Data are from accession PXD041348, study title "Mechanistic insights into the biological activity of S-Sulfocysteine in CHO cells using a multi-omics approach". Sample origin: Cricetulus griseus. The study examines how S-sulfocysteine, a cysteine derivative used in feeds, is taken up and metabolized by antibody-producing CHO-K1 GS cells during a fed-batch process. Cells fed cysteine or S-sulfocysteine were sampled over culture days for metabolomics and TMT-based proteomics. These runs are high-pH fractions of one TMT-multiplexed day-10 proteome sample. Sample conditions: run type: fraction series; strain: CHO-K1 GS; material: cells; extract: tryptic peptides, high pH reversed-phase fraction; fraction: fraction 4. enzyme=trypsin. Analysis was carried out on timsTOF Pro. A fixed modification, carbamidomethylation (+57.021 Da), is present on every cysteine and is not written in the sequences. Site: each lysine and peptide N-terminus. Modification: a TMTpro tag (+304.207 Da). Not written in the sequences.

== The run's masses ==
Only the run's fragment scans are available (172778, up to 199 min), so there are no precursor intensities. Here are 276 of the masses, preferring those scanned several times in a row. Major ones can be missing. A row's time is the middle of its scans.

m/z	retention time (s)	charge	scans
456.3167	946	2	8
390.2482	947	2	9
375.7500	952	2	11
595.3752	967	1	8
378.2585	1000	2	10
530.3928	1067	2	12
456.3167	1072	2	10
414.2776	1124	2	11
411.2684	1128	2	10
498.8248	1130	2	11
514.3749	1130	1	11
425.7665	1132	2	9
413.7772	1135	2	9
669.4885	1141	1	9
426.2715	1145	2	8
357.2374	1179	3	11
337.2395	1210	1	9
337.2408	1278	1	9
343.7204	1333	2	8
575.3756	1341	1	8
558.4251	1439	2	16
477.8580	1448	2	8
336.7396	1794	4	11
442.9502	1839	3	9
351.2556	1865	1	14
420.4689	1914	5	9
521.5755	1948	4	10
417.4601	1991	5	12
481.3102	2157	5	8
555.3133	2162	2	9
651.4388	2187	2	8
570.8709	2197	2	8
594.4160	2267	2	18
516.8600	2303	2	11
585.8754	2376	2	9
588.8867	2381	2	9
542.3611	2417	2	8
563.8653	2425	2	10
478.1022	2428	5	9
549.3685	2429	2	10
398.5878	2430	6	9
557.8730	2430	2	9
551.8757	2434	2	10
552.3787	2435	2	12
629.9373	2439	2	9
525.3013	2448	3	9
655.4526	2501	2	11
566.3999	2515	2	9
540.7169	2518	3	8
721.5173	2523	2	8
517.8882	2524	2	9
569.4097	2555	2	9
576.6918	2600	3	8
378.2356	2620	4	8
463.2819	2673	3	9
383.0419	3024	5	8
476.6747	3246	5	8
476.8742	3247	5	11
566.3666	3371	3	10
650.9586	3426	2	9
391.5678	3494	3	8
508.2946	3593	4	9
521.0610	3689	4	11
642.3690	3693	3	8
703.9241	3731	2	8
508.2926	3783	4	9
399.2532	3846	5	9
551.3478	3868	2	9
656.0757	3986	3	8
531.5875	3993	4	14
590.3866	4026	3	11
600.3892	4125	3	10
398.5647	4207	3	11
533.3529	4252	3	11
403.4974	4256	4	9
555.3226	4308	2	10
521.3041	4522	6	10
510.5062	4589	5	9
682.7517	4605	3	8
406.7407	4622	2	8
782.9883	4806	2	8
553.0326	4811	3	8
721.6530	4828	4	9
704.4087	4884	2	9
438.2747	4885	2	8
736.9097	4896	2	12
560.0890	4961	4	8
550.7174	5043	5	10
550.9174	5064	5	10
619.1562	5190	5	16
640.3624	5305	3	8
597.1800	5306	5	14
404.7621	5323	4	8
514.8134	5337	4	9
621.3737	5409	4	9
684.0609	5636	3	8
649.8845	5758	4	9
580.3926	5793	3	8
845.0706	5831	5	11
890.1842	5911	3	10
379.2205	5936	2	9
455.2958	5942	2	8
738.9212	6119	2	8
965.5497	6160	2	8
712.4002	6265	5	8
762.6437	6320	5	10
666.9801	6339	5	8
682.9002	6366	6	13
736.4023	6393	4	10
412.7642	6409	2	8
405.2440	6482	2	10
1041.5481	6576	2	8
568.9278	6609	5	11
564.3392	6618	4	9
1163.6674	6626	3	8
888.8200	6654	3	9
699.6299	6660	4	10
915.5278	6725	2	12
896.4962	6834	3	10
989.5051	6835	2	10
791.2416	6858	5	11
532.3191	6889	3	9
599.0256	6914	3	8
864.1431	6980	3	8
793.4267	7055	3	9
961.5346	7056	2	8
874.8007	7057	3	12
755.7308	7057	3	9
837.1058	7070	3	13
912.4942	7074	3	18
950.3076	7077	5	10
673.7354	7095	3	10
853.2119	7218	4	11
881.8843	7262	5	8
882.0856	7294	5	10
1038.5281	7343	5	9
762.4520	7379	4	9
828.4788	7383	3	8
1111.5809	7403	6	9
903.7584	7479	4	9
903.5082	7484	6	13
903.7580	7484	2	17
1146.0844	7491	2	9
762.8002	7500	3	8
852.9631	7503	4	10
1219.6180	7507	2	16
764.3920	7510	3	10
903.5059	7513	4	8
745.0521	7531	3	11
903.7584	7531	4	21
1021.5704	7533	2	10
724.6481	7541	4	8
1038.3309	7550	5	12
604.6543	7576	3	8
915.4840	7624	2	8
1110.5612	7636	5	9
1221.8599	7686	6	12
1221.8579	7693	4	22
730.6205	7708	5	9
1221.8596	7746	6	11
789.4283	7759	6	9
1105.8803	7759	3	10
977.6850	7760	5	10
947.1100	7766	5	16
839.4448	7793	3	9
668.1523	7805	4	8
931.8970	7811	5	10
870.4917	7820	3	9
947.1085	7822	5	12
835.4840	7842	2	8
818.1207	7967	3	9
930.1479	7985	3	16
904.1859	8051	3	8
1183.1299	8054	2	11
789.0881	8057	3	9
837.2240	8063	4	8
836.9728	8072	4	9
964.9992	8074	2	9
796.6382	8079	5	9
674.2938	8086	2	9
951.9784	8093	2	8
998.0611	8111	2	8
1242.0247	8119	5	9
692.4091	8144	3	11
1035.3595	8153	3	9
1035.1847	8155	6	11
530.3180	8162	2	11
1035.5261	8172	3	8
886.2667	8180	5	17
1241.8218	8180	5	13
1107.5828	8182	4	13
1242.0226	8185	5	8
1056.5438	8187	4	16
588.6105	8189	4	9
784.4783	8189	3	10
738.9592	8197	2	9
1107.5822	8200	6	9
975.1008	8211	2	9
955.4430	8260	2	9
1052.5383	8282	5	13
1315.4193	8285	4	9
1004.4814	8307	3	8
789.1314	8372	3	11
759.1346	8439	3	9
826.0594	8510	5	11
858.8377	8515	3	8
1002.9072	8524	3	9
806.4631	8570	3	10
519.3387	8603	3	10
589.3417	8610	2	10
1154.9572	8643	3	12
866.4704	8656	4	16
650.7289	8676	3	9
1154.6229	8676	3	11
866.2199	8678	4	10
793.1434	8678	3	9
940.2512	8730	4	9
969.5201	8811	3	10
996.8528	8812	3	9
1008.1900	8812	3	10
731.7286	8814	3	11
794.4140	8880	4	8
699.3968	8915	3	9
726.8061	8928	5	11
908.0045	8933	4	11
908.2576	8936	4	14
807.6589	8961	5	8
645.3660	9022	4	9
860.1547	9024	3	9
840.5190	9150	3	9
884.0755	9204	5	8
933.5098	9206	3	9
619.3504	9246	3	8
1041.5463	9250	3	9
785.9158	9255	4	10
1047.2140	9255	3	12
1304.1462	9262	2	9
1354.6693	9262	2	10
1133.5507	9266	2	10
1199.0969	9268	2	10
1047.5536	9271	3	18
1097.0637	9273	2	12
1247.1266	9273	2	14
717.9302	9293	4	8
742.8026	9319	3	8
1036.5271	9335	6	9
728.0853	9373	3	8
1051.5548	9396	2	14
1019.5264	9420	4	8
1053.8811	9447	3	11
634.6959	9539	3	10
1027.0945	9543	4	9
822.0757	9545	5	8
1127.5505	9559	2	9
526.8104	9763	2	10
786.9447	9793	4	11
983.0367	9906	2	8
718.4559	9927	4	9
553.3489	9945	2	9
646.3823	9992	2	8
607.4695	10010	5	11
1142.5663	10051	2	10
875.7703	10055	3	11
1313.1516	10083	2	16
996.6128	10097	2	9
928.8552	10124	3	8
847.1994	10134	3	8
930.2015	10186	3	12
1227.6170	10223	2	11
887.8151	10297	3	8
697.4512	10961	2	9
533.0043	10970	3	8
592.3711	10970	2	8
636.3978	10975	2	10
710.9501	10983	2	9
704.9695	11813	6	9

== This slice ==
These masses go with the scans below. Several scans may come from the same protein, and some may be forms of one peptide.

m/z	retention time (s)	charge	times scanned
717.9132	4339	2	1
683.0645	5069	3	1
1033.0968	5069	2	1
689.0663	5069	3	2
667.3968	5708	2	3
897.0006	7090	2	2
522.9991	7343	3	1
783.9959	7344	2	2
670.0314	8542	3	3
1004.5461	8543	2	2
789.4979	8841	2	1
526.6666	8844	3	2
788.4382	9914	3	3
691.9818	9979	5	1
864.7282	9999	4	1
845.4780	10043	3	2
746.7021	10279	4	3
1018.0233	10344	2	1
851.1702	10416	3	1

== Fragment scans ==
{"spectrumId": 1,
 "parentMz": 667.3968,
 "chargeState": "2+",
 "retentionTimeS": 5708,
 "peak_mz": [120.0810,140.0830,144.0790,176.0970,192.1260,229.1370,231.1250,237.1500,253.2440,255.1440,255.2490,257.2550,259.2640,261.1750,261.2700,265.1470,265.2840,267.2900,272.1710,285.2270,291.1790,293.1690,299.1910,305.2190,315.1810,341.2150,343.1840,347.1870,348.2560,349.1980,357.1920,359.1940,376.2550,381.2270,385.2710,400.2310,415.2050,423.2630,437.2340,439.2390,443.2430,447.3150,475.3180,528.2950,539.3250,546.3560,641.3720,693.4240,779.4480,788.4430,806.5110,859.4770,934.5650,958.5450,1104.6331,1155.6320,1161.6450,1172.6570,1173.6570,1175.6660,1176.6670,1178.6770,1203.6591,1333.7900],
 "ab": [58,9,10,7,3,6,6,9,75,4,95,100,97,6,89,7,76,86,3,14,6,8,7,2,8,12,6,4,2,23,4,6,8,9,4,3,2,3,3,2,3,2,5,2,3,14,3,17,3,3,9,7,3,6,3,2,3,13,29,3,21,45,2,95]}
Peak annotations: 272.1710 is y2 | 400.2310 is y3 | 641.3720 is y5 | 788.4430 is y6 | 859.4770 is y7 | 958.5450 is y8 | 376.2550 is b1 | 475.3180 is b2 | 546.3560 is b3 | 693.4240 is b4 | 806.5110 is b5 | 934.5650 is b6 | 255.1440 is y2-NH3 | 348.2560 is a1 | 1333.7900 is prec | 120.0810 is Imm-F
Assignment: AVAFLQQPR
Match confidence: probable, 90%
Next best: none close

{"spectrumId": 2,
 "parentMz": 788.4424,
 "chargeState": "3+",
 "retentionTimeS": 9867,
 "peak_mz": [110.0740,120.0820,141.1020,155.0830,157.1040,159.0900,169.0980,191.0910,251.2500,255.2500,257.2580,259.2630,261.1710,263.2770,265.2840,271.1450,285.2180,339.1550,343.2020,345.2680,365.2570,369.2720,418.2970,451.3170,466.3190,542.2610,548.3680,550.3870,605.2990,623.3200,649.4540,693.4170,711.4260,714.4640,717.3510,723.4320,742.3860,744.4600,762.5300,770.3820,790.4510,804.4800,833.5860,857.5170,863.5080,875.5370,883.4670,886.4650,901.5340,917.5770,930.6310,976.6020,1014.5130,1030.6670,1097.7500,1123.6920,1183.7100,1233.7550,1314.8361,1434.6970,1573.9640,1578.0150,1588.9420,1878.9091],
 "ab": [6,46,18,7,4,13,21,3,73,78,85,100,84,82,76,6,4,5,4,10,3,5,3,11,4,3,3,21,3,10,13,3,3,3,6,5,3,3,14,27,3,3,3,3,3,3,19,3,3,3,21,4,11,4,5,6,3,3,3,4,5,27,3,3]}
Peak annotations: 451.3170 is y1 | 550.3870 is y2 | 649.4540 is y3 | 762.5300 is y4 | 833.5860 is y5 | 930.6310 is y6 | 623.3200 is b3 | 770.3820 is b4 | 883.4670 is b5 | 1014.5130 is b6 | 605.2990 is b3-H2O | 742.3860 is a4 | 120.0820 is Imm-F
Assignment: ACSFIMSANFPALVVK
Match confidence: secure, 99%
Next best: none close

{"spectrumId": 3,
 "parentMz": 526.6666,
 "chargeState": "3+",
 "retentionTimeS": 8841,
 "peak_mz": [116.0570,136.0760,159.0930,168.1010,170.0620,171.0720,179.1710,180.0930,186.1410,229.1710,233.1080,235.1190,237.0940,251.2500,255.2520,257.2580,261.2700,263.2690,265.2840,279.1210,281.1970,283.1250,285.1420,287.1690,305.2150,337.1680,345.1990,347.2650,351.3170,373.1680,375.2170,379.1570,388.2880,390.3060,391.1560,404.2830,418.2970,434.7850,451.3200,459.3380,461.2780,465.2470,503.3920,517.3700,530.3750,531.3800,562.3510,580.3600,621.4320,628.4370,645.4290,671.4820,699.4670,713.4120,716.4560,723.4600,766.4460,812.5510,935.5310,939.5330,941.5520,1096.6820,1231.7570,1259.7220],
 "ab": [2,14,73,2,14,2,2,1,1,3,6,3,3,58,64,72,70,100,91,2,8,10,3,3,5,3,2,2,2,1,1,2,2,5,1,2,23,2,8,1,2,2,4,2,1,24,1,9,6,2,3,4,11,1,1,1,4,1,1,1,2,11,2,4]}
Peak annotations: 451.3200 is y1 | 580.3600 is y2 | 766.4460 is y3 | 418.2970 is b1 | 531.3800 is b2 | 628.4370 is b3 | 699.4670 is b4 | 812.5510 is b5 | 562.3510 is y2-H2O | 375.2170 is y3-NH3^2+ | 390.3060 is a1 | 503.3920 is a2 | 159.0930 is Imm-W | 305.2150 is whole tag
Assignment: LIPALWEK
Match confidence: secure, 99%
Next best: none close

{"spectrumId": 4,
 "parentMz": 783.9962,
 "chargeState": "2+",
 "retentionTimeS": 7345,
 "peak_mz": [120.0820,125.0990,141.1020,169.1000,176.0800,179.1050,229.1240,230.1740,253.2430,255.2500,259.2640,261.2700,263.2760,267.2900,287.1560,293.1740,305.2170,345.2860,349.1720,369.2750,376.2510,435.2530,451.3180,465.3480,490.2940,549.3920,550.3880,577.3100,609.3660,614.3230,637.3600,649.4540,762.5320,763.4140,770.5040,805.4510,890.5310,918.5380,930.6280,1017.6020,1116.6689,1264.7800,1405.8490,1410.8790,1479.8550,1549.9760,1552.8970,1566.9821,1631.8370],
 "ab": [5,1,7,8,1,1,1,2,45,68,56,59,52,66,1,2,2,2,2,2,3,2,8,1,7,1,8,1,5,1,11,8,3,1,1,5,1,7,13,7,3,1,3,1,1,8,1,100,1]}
Relative to scan 2, this peptide measures about 796.33 Da lighter. The peaks in common include that scan's y1, y2, y3, y4 and y6.
Peak annotations: 451.3180 is y1 | 550.3880 is y2 | 649.4540 is y3 | 762.5320 is y4 | 930.6280 is y6 | 376.2510 is b1 | 490.2940 is b2 | 637.3600 is b3 | 805.4510 is b5 | 918.5380 is b6 | 1017.6020 is b7 | 1116.6689 is b8 | 609.3660 is a3 | 1566.9821 is prec | 120.0820 is Imm-F
Assignment: ANFPALVVK
Match confidence: secure, 99%
Next best: none close

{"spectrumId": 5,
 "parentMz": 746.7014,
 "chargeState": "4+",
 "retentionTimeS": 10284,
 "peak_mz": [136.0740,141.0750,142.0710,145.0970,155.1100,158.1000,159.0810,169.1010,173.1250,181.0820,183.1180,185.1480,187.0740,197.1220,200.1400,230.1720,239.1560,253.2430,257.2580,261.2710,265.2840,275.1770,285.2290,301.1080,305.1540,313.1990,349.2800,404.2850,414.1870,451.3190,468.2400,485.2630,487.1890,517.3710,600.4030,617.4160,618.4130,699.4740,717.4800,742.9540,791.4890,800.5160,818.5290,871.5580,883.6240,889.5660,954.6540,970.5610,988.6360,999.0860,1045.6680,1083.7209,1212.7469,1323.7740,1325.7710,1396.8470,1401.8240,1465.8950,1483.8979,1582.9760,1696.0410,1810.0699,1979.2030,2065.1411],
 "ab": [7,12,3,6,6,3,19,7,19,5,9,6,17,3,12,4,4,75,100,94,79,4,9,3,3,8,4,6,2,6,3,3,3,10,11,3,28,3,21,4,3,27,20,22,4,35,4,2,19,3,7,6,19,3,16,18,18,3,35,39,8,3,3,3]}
Peak annotations: 451.3190 is y1 | 883.6240 is y2 | 954.6540 is y3 | 1083.7209 is y4 | 1212.7469 is y5 | 1396.8470 is y7 | 1483.8979 is y8 | 1582.9760 is y9 | 1696.0410 is y10 | 1810.0699 is y11 | 404.2850 is b1 | 517.3710 is b2 | 618.4130 is b3 | 717.4800 is b4 | 818.5290 is b5 | 889.5660 is b6 | 988.6360 is b7 | 1045.6680 is b8 | 1401.8240 is b11 | 1465.8950 is y8-H2O | 600.4030 is b3-H2O | 699.4740 is b4-H2O | 800.5160 is b5-H2O | 871.5580 is b6-H2O
Assignment: VLTVTAVGENLVSALEEAKK
Match confidence: secure, 99%
Next best: none close

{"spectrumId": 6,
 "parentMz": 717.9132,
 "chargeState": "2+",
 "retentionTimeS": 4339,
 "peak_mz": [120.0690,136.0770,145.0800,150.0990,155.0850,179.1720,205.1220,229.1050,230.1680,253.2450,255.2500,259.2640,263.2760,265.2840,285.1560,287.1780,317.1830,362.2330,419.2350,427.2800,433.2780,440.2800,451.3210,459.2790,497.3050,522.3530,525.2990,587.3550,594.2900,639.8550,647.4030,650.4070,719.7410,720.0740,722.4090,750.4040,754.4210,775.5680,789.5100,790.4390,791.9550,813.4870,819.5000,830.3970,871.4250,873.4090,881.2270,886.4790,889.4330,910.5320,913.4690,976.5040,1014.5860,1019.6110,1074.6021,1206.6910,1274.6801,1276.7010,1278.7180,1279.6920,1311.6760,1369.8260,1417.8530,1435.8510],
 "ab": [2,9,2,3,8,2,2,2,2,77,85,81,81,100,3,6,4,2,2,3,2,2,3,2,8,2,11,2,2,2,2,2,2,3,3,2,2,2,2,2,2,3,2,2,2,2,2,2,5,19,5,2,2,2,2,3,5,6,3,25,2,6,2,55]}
Peak annotations: 451.3210 is y1 | 522.3530 is y2 | 813.4870 is y5 | 910.5320 is y6 | 362.2330 is b1 | 525.2990 is b2 | 750.4040 is b5 | 913.4690 is b6 | 497.3050 is a2 | 722.4090 is a5 | 136.0770 is Imm-Y
Assignment: GYPGAYAK
Match confidence: probable, 90%
Next best: none close

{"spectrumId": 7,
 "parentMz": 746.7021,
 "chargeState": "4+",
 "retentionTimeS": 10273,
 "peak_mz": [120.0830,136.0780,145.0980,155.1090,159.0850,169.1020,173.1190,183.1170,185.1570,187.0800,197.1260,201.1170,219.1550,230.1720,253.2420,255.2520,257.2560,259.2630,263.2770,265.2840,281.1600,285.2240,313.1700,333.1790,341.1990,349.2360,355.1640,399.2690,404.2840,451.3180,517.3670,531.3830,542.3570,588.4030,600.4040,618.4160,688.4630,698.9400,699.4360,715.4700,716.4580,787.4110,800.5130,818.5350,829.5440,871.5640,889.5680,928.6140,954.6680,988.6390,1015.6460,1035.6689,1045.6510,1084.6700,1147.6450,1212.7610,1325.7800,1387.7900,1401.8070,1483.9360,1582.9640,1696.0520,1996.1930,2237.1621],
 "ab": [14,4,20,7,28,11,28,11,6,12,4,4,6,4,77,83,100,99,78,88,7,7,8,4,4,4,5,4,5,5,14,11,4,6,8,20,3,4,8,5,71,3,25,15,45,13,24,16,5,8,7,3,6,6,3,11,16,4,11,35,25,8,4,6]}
The same precursor as scan 5 and at about the same time. Recurring here: that scan's b6, b7, b8, y1, y3, y5, y9 and y10.
Peak annotations: 451.3180 is y1 | 954.6680 is y3 | 542.3570 is y4^2+ | 1212.7610 is y5 | 698.9400 is y7^2+ | 1582.9640 is y9 | 1696.0520 is y10 | 1996.1930 is y13 | 404.2840 is b1 | 517.3670 is b2 | 618.4160 is b3 | 818.5350 is b5 | 889.5680 is b6 | 988.6390 is b7 | 1045.6510 is b8 | 600.4040 is b3-H2O | 800.5130 is b5-H2O | 871.5640 is b6-H2O
Assignment: VLTVTAVGENLVSALEEAKK
Match confidence: secure, 99%
Next best: none close

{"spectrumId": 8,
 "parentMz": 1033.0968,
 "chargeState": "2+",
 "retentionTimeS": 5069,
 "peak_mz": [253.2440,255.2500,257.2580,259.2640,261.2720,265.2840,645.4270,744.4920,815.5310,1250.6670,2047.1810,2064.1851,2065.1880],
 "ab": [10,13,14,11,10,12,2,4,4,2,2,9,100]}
Peak annotations: 1250.6670 is y11 | 645.4270 is b3 | 744.4920 is b4 | 815.5310 is b5 | 2065.1880 is prec
Assignment: QVLVAPGNAGTASSGK
Match confidence: uncertain, 60%
Next best: none close

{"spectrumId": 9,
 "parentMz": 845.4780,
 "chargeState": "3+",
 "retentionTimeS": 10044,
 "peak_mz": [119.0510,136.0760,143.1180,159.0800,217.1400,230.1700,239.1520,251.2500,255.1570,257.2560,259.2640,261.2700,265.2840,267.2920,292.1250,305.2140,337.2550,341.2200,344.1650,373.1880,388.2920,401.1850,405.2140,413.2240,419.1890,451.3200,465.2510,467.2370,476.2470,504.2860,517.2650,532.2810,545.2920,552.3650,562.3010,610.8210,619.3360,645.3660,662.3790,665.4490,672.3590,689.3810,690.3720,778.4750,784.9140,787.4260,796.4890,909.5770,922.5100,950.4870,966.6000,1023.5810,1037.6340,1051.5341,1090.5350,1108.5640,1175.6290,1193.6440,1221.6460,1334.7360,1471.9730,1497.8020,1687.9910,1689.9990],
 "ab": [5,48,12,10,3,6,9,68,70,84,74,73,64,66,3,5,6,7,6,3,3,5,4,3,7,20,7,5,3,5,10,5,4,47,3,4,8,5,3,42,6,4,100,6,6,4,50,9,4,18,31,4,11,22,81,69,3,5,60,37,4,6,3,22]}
Peak annotations: 451.3200 is y1 | 552.3650 is y2 | 665.4490 is y3 | 796.4890 is y4 | 909.5770 is y5 | 966.6000 is y6 | 1037.6340 is y7 | 619.3360 is b3 | 690.3720 is b4 | 787.4260 is b5 | 950.4870 is b6 | 1051.5341 is b7 | 1108.5640 is b8 | 1221.6460 is b9 | 1334.7360 is b10 | 1497.8020 is b11 | 778.4750 is y4-H2O | 545.2920 is b2-NH3 | 672.3590 is b4-H2O | 1090.5350 is b8-H2O | 662.3790 is a4 | 1193.6440 is a9 | 373.1880 is internal AGIM | 405.2140 is internal LYAG | 419.1890 is internal PYTG | 136.0760 is Imm-Y | 305.2140 is whole tag
Assignment: QEGAPYTGILYAGIMLTK
Match confidence: secure, 99%
Next best: none close

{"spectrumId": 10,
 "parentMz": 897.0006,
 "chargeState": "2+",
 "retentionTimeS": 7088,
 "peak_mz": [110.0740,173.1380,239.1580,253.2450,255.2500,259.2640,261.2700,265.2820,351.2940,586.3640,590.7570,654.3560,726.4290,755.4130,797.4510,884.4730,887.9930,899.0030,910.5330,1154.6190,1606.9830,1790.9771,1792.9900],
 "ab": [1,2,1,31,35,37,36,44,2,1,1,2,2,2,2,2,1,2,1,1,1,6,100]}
Peak annotations: 797.4510 is y5 | 910.5330 is y6 | 654.3560 is b3 | 755.4130 is b4 | 1154.6190 is b8 | 887.9930 is prec-H2O^2+ | 1792.9900 is prec
Assignment: FMATQIASGMK
Match confidence: probable, 90%
Next best: none close

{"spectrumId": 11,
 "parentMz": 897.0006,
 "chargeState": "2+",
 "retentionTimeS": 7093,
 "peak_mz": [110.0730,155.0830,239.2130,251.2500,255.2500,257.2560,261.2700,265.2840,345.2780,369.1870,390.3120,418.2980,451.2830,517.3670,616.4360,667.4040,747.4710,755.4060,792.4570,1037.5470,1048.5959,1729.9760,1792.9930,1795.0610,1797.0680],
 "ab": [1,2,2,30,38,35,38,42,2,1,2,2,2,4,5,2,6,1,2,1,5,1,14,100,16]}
Peak annotations: 755.4060 is b4 | 1792.9930 is prec
Assignment: FMATQIASGMK
Match confidence: uncertain, 60%
Next best: none close

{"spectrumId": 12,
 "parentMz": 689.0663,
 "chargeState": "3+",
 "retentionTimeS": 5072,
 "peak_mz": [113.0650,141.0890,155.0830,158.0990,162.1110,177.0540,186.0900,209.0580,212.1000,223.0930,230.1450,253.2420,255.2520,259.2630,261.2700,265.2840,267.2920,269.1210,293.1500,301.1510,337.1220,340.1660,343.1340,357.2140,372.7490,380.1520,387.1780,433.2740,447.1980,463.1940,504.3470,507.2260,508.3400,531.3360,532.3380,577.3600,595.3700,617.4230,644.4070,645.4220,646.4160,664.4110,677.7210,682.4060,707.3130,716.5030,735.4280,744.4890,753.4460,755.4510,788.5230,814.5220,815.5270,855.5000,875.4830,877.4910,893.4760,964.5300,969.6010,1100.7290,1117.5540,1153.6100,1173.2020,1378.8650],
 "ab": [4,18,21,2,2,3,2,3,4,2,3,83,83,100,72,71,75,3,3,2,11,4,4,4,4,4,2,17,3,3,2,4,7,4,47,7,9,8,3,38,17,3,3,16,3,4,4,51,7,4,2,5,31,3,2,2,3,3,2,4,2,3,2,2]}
Peak annotations: 508.3400 is y2 | 595.3700 is y3 | 682.4060 is y4 | 753.4460 is y5 | 1153.6100 is y10 | 433.2740 is b1 | 532.3380 is b2 | 645.4220 is b3 | 744.4890 is b4 | 815.5270 is b5 | 969.6010 is b7 | 577.3600 is y3-H2O | 735.4280 is y5-H2O | 964.5300 is y8-H2O | 504.3470 is a2 | 617.4230 is a3 | 269.1210 is internal PGN | 301.1510 is internal AGTA
Assignment: QVLVAPGNAGTASSGK
Match confidence: secure, 99%
Next best: none close

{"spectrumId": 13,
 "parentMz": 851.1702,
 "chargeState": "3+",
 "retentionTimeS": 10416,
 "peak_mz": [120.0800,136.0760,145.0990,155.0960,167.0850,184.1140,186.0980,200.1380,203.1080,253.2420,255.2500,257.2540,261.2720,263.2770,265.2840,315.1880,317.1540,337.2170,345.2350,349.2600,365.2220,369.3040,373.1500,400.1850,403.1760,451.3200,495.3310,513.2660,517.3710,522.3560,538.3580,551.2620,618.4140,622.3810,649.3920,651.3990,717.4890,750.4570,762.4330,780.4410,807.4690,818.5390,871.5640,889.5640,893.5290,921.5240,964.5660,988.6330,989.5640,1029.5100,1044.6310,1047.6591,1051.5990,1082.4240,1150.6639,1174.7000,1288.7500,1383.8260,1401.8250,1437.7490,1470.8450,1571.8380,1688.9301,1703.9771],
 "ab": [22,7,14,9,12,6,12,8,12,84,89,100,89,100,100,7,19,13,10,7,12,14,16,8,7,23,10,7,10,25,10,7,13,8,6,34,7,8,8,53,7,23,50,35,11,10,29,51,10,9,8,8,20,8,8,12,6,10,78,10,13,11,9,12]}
Compared with scan 5, this peptide measures about 432.29 Da lighter. The peaks in common include that scan's b2, b3, b4, b5, b6, b7, b11 and y1. Moved by the same mass: scan 5's y3 to 522.3560 (y2 here), y5 to 780.4410 (y4 here), y7 to 964.5660 (y6 here), y8 to 1051.5990 (y7 here), y9 to 1150.6639 (y8 here).
Peak annotations: 451.3200 is y1 | 522.3560 is y2 | 651.3990 is y3 | 780.4410 is y4 | 893.5290 is y5 | 964.5660 is y6 | 1051.5990 is y7 | 1150.6639 is y8 | 517.3710 is b2 | 618.4140 is b3 | 717.4890 is b4 | 818.5390 is b5 | 889.5640 is b6 | 988.6330 is b7 | 1174.7000 is b9 | 1288.7500 is b10 | 1401.8250 is b11 | 762.4330 is y4-H2O | 871.5640 is b6-H2O | 1383.8260 is b11-H2O | 400.1850 is internal VGEN
Assignment: VLTVTAVGENLVSALEEAK
Match confidence: secure, 99%
Next best: none close

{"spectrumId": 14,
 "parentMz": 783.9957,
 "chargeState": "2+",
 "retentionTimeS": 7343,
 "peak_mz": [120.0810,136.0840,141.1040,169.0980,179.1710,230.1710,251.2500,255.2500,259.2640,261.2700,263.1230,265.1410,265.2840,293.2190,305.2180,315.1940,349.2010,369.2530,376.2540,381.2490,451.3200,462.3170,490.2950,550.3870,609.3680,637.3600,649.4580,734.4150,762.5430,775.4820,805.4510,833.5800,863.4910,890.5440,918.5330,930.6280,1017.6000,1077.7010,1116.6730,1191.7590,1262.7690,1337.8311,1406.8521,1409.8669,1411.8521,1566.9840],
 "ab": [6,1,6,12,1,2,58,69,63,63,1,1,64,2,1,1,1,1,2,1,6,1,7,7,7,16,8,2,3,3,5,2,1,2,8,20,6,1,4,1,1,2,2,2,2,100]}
The same precursor as scan 4 and at about the same time. The peaks in common include scan 4's b6, b7, b8, y1, y2, y3, y4 and y6.
Peak annotations: 451.3200 is y1 | 550.3870 is y2 | 649.4580 is y3 | 762.5430 is y4 | 833.5800 is y5 | 930.6280 is y6 | 1077.7010 is y7 | 1191.7590 is y8 | 376.2540 is b1 | 490.2950 is b2 | 637.3600 is b3 | 734.4150 is b4 | 805.4510 is b5 | 918.5330 is b6 | 1017.6000 is b7 | 1116.6730 is b8 | 609.3680 is a3 | 890.5440 is a6 | 775.4820 is prec-NH3^2+ | 1566.9840 is prec | 120.0810 is Imm-F
Assignment: ANFPALVVK
Match confidence: secure, 99%
Next best: none close

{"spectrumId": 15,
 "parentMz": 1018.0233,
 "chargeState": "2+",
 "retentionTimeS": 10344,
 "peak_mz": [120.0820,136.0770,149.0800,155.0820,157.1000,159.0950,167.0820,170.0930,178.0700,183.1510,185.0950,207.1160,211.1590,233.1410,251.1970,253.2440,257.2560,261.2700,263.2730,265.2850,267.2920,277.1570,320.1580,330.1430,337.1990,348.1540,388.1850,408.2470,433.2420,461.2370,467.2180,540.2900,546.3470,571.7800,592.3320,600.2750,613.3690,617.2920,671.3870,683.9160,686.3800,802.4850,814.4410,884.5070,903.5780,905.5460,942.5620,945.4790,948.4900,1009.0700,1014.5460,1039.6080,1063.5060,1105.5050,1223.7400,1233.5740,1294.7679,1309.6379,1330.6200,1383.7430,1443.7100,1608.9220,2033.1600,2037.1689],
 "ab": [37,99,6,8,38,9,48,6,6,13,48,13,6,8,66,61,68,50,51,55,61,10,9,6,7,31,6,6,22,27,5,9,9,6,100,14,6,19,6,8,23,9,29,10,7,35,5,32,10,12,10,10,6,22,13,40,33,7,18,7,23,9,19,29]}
Peak annotations: 408.2470 is y3 | 592.3320 is y5 | 686.3800 is b3 | 814.4410 is b4 | 945.4790 is b5 | 1105.5050 is b6 | 1233.5740 is b7 | 1330.6200 is b8 | 1443.7100 is b9 | 330.1430 is internal PSY-H2O | 348.1540 is internal PSY | 461.2370 is internal IPSY | 120.0820 is Imm-F | 136.0770 is Imm-Y
Assignment: FSFQMCQPIPSYLI
Match confidence: secure, 99%
Next best: none close

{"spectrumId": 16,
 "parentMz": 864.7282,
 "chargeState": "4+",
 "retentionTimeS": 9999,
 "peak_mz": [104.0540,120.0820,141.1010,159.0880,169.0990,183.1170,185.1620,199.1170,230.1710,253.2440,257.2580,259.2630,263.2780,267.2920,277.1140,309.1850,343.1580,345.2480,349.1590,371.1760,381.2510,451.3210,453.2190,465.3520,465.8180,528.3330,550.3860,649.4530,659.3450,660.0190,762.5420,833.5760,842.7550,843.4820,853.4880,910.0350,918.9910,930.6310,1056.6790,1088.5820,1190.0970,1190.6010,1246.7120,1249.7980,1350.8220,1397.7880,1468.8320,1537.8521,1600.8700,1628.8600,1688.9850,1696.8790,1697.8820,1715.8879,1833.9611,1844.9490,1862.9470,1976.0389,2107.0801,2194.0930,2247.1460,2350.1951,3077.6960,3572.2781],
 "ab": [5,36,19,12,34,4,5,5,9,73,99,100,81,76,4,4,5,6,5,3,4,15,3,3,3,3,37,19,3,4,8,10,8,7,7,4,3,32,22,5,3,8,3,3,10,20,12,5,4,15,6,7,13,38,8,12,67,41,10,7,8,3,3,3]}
Relative to scan 2, this peptide measures about 1092.58 Da heavier. Recurring here: scan 2's y1, y2, y3, y4, y5 and y6. Moved by the same mass: scan 2's b3 to 1715.8879 (b10 here), b4 to 1862.9470 (b11 here), b5 to 1976.0389 (b12 here), b6 to 2107.0801 (b13 here).
Peak annotations: 451.3210 is y1 | 550.3860 is y2 | 649.4530 is y3 | 762.5420 is y4 | 833.5760 is y5 | 930.6310 is y6 | 465.8180 is y6^2+ | 1056.6790 is b4 | 1397.7880 is b7 | 1468.8320 is b8 | 1628.8600 is b9 | 1715.8879 is b10 | 1862.9470 is b11 | 1976.0389 is b12 | 2107.0801 is b13 | 2194.0930 is b14 | 1190.0970 is b16^2+ | 1697.8820 is b10-H2O | 1844.9490 is b11-H2O | 2247.1460 is b15-H2O | 1600.8700 is a9 | 381.2510 is internal PALV | 104.0540 is Imm-M | 120.0820 is Imm-F | 1190.6010 is b16^2+ isotope
Assignment: AFTKPEDACSFIMSANFPALVVK
Match confidence: secure, 99%
Next best: none close

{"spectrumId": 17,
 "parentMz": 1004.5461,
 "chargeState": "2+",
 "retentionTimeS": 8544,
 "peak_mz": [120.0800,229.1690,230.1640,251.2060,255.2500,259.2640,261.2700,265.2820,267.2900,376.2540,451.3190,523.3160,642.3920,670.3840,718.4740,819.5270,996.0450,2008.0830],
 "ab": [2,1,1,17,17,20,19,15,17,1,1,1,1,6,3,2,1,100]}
Peak annotations: 451.3190 is y1 | 718.4740 is y4 | 819.5270 is y5 | 376.2540 is b1 | 523.3160 is b2 | 670.3840 is b3 | 642.3920 is a3 | 996.0450 is prec-NH3^2+ | 2008.0830 is prec | 120.0800 is Imm-F
Assignment: AFFPCFDTPAVK
Match confidence: probable, 90%
Next best: none close

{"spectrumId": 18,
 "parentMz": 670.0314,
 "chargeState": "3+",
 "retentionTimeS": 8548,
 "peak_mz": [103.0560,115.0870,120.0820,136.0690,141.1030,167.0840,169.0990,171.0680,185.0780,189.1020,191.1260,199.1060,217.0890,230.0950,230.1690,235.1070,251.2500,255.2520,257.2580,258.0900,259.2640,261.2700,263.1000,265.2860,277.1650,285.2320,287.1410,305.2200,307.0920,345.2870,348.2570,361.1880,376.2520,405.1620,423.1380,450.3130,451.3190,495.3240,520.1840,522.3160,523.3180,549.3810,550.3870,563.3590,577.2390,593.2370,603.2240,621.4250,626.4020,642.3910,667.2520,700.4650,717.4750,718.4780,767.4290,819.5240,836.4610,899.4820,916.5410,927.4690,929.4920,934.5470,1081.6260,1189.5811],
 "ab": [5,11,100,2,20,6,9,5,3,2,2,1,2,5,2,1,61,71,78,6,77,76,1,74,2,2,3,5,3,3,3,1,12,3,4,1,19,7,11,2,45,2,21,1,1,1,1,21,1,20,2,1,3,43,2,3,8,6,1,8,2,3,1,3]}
Same neutral mass as scan 17, in a different charge state and at about the same time. Shared peaks include that scan's b1, b2, y1, y4 and y5.
Peak annotations: 451.3190 is y1 | 550.3870 is y2 | 621.4250 is y3 | 718.4780 is y4 | 819.5240 is y5 | 934.5470 is y6 | 1081.6260 is y7 | 376.2520 is b1 | 523.3180 is b2 | 927.4690 is b5 | 700.4650 is y4-H2O | 916.5410 is y6-H2O | 348.2570 is a1 | 495.3240 is a2 | 642.3910 is a3 | 520.1840 is internal PCFD | 120.0820 is Imm-F
Assignment: AFFPCFDTPAVK
Match confidence: secure, 99%
Next best: none close

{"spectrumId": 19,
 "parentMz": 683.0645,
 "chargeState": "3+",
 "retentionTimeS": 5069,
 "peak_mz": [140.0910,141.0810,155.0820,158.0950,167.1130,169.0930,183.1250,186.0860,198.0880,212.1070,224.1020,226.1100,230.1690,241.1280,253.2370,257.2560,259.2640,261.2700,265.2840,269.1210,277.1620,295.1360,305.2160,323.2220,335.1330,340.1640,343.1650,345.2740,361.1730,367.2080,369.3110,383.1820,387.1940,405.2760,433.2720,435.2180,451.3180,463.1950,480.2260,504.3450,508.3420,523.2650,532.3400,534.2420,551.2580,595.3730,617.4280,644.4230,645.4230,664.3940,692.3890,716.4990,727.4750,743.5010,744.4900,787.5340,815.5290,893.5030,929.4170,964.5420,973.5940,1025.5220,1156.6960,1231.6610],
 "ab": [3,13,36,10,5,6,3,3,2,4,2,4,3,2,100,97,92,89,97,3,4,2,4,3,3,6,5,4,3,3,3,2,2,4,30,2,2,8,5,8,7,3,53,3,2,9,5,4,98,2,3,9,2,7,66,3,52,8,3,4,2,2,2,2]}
Against scan 12, this peptide measures about 18.01 Da lighter. The peaks in common include scan 12's b1, b2, b3, b4, b5, y2 and y3. Moved by the same mass: that scan's y4 to 664.3940.
Peak annotations: 451.3180 is y1 | 508.3420 is y2 | 595.3730 is y3 | 664.3940 is y4 | 893.5030 is y7 | 964.5420 is y8 | 433.2720 is b1 | 532.3400 is b2 | 645.4230 is b3 | 744.4900 is b4 | 815.5290 is b5 | 405.2760 is a1 | 504.3450 is a2 | 617.4280 is a3 | 716.4990 is a4 | 787.5340 is a5 | 305.2160 is whole tag
Assignment: QVLVAPGNAGTAS(-h2o)SGK
Match confidence: uncertain, 55%
Next best: QVLVAPGNAGT(-h2o)ASSGK (outside chance, 30%)
The fragments leave the site open.

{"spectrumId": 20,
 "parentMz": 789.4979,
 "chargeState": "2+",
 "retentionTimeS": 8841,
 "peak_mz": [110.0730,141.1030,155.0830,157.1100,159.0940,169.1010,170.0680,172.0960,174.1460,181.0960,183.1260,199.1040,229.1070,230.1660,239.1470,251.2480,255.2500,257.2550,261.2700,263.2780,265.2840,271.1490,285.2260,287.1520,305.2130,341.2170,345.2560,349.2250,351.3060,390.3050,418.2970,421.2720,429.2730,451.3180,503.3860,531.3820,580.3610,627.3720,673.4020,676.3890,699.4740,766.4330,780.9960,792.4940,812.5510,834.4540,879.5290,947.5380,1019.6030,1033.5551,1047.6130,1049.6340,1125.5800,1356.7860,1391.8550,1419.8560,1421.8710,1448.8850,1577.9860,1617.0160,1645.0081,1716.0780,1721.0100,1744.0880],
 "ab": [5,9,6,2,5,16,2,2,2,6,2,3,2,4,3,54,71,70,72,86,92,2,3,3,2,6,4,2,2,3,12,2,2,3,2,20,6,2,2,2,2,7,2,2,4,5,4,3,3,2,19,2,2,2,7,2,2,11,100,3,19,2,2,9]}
The same neutral mass as scan 3, in a different charge state and at about the same time. Recurring here: scan 3's b1, b2, b4, b5, y1, y2 and y3.
Peak annotations: 451.3180 is y1 | 580.3610 is y2 | 766.4330 is y3 | 879.5290 is y4 | 1047.6130 is y6 | 418.2970 is b1 | 531.3820 is b2 | 699.4740 is b4 | 812.5510 is b5 | 390.3050 is a1 | 503.3860 is a2 | 1577.9860 is prec | 159.0940 is Imm-W | 305.2130 is whole tag
Assignment: LIPALWEK
Match confidence: probable, 90%
Next best: none close

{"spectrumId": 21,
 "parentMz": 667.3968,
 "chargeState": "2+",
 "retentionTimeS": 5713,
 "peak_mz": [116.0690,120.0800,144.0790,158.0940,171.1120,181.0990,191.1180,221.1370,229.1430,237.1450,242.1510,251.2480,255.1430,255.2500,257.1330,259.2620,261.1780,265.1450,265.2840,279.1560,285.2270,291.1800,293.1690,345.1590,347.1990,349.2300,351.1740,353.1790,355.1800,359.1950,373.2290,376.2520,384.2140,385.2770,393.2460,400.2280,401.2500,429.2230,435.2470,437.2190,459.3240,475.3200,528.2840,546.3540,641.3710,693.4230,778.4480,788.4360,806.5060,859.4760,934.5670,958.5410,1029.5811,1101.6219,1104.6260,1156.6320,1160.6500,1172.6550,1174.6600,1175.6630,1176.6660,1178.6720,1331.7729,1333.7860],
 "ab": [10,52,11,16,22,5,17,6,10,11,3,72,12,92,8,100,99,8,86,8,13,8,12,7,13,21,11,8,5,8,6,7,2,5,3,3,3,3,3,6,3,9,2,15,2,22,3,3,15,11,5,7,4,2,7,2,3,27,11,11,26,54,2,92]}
The same precursor as scan 1 and at about the same time. Shared peaks include that scan's b4, b5, b6, y3, y5, y6, y7 and y8.
Peak annotations: 400.2280 is y3 | 528.2840 is y4 | 641.3710 is y5 | 788.4360 is y6 | 859.4760 is y7 | 958.5410 is y8 | 376.2520 is b1 | 475.3200 is b2 | 546.3540 is b3 | 693.4230 is b4 | 806.5060 is b5 | 934.5670 is b6 | 158.0940 is y1-NH3 | 255.1430 is y2-NH3 | 1333.7860 is prec | 120.0800 is Imm-F
Assignment: AVAFLQQPR
Match confidence: secure, 99%
Next best: none close

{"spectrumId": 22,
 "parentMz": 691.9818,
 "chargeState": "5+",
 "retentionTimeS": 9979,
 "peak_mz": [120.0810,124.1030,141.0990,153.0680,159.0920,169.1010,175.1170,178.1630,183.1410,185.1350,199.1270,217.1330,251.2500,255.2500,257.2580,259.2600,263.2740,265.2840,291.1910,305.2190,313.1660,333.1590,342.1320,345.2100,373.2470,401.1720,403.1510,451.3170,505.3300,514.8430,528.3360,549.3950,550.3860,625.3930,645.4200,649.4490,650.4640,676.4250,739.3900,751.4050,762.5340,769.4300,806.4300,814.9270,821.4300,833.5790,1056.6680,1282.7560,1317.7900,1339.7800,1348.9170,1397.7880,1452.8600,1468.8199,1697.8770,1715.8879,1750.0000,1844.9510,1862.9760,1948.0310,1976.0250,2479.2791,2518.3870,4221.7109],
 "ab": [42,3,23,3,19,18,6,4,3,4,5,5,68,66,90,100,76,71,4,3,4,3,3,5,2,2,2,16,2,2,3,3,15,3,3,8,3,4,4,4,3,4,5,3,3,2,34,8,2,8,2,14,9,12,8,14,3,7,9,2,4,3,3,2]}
Same neutral mass as scan 16, in a different charge state and at about the same time. Shared peaks include scan 16's b10, b11, b12, y1, y2, y3, y4 and y5.
Peak annotations: 451.3170 is y1 | 550.3860 is y2 | 649.4490 is y3 | 762.5340 is y4 | 833.5790 is y5 | 1056.6680 is b4 | 1282.7560 is b6 | 1397.7880 is b7 | 1468.8199 is b8 | 814.9270 is b9^2+ | 1715.8879 is b10 | 1862.9760 is b11 | 1976.0250 is b12 | 806.4300 is b9-NH3^2+ | 1697.8770 is b10-H2O | 1844.9510 is b11-H2O | 1948.0310 is a12 | 120.0810 is Imm-F
Assignment: AFTKPEDACSFIMSANFPALVVK
Match confidence: secure, 99%
Next best: none close

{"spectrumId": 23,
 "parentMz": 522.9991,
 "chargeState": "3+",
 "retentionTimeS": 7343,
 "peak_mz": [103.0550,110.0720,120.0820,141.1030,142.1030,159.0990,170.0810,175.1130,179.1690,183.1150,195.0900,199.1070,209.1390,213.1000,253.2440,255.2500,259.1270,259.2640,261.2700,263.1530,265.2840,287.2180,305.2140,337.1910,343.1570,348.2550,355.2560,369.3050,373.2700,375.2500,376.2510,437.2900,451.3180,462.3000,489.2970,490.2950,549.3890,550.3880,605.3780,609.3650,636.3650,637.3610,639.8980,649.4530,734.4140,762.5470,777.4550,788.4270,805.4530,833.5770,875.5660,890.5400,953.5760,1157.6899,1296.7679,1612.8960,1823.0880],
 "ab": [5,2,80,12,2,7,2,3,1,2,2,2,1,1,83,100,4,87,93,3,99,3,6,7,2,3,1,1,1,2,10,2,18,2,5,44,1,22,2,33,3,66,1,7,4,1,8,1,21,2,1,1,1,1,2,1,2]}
The same neutral mass as scan 14, at another charge and at about the same time. The peaks in common include scan 14's b3, b4, b5, y1, y2, y3, y4 and y5.
Peak annotations: 451.3180 is y1 | 550.3880 is y2 | 649.4530 is y3 | 762.5470 is y4 | 833.5770 is y5 | 376.2510 is b1 | 490.2950 is b2 | 637.3610 is b3 | 734.4140 is b4 | 805.4530 is b5 | 788.4270 is b5-NH3 | 348.2550 is a1 | 462.3000 is a2 | 609.3650 is a3 | 777.4550 is a5 | 120.0820 is Imm-F | 305.2140 is whole tag
Assignment: ANFPALVVK
Match confidence: secure, 99%
Next best: none close

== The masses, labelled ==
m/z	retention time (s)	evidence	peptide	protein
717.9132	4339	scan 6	GYPGAYAK	Gart
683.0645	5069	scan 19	QVLVAPGNAGTAS(-h2o)SGK (site uncertain)	Gart
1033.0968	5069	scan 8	QVLVAPGNAGTASSGK (uncertain)	Gart, if the peptide is right
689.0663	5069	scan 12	QVLVAPGNAGTASSGK	Gart
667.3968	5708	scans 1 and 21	AVAFLQQPR	Gart
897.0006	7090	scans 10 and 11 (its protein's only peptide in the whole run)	FMATQIASGMK	Ddr2 (rests on one peptide)
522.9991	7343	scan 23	ANFPALVVK	Gart
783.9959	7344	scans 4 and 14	ANFPALVVK	Gart
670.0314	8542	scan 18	AFFPCFDTPAVK	Rnpep
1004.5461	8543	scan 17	AFFPCFDTPAVK	Rnpep
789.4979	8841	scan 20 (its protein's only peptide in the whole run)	LIPALWEK	Pyroglutamyl-peptidase I (G3H4A3) (rests on one peptide)
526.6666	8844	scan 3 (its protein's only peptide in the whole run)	LIPALWEK	Pyroglutamyl-peptidase I (G3H4A3) (rests on one peptide)
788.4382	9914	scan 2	ACSFIMSANFPALVVK	Gart
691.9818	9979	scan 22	AFTKPEDACSFIMSANFPALVVK	Gart
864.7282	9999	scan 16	AFTKPEDACSFIMSANFPALVVK	Gart
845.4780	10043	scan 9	QEGAPYTGILYAGIMLTK	Gart
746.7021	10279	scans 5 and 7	VLTVTAVGENLVSALEEAKK	Gart
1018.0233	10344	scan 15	FSFQMCQPIPSYLI	Rnpep
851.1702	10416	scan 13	VLTVTAVGENLVSALEEAK	Gart

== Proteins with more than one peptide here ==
- Scans 1, 2, 4, 5, 6, 7, 9, 12, 13, 14, 16, 19, 21, 22 and 23: 9 peptides of Trifunctional purine biosynthetic protein adenosine-3 (Gart, G3GT56). These scans cover residues 29-44, 126-148, 264-281, 343-350, 386-405 and 425-433 of its 1010 residues. Scan 8 may belong here too.
- Scans 15, 17 and 18: 2 peptides of Aminopeptidase B (Rnpep, A0A8C2MKF9). These scans cover residues 177-188 and 218-231 of its 650 residues.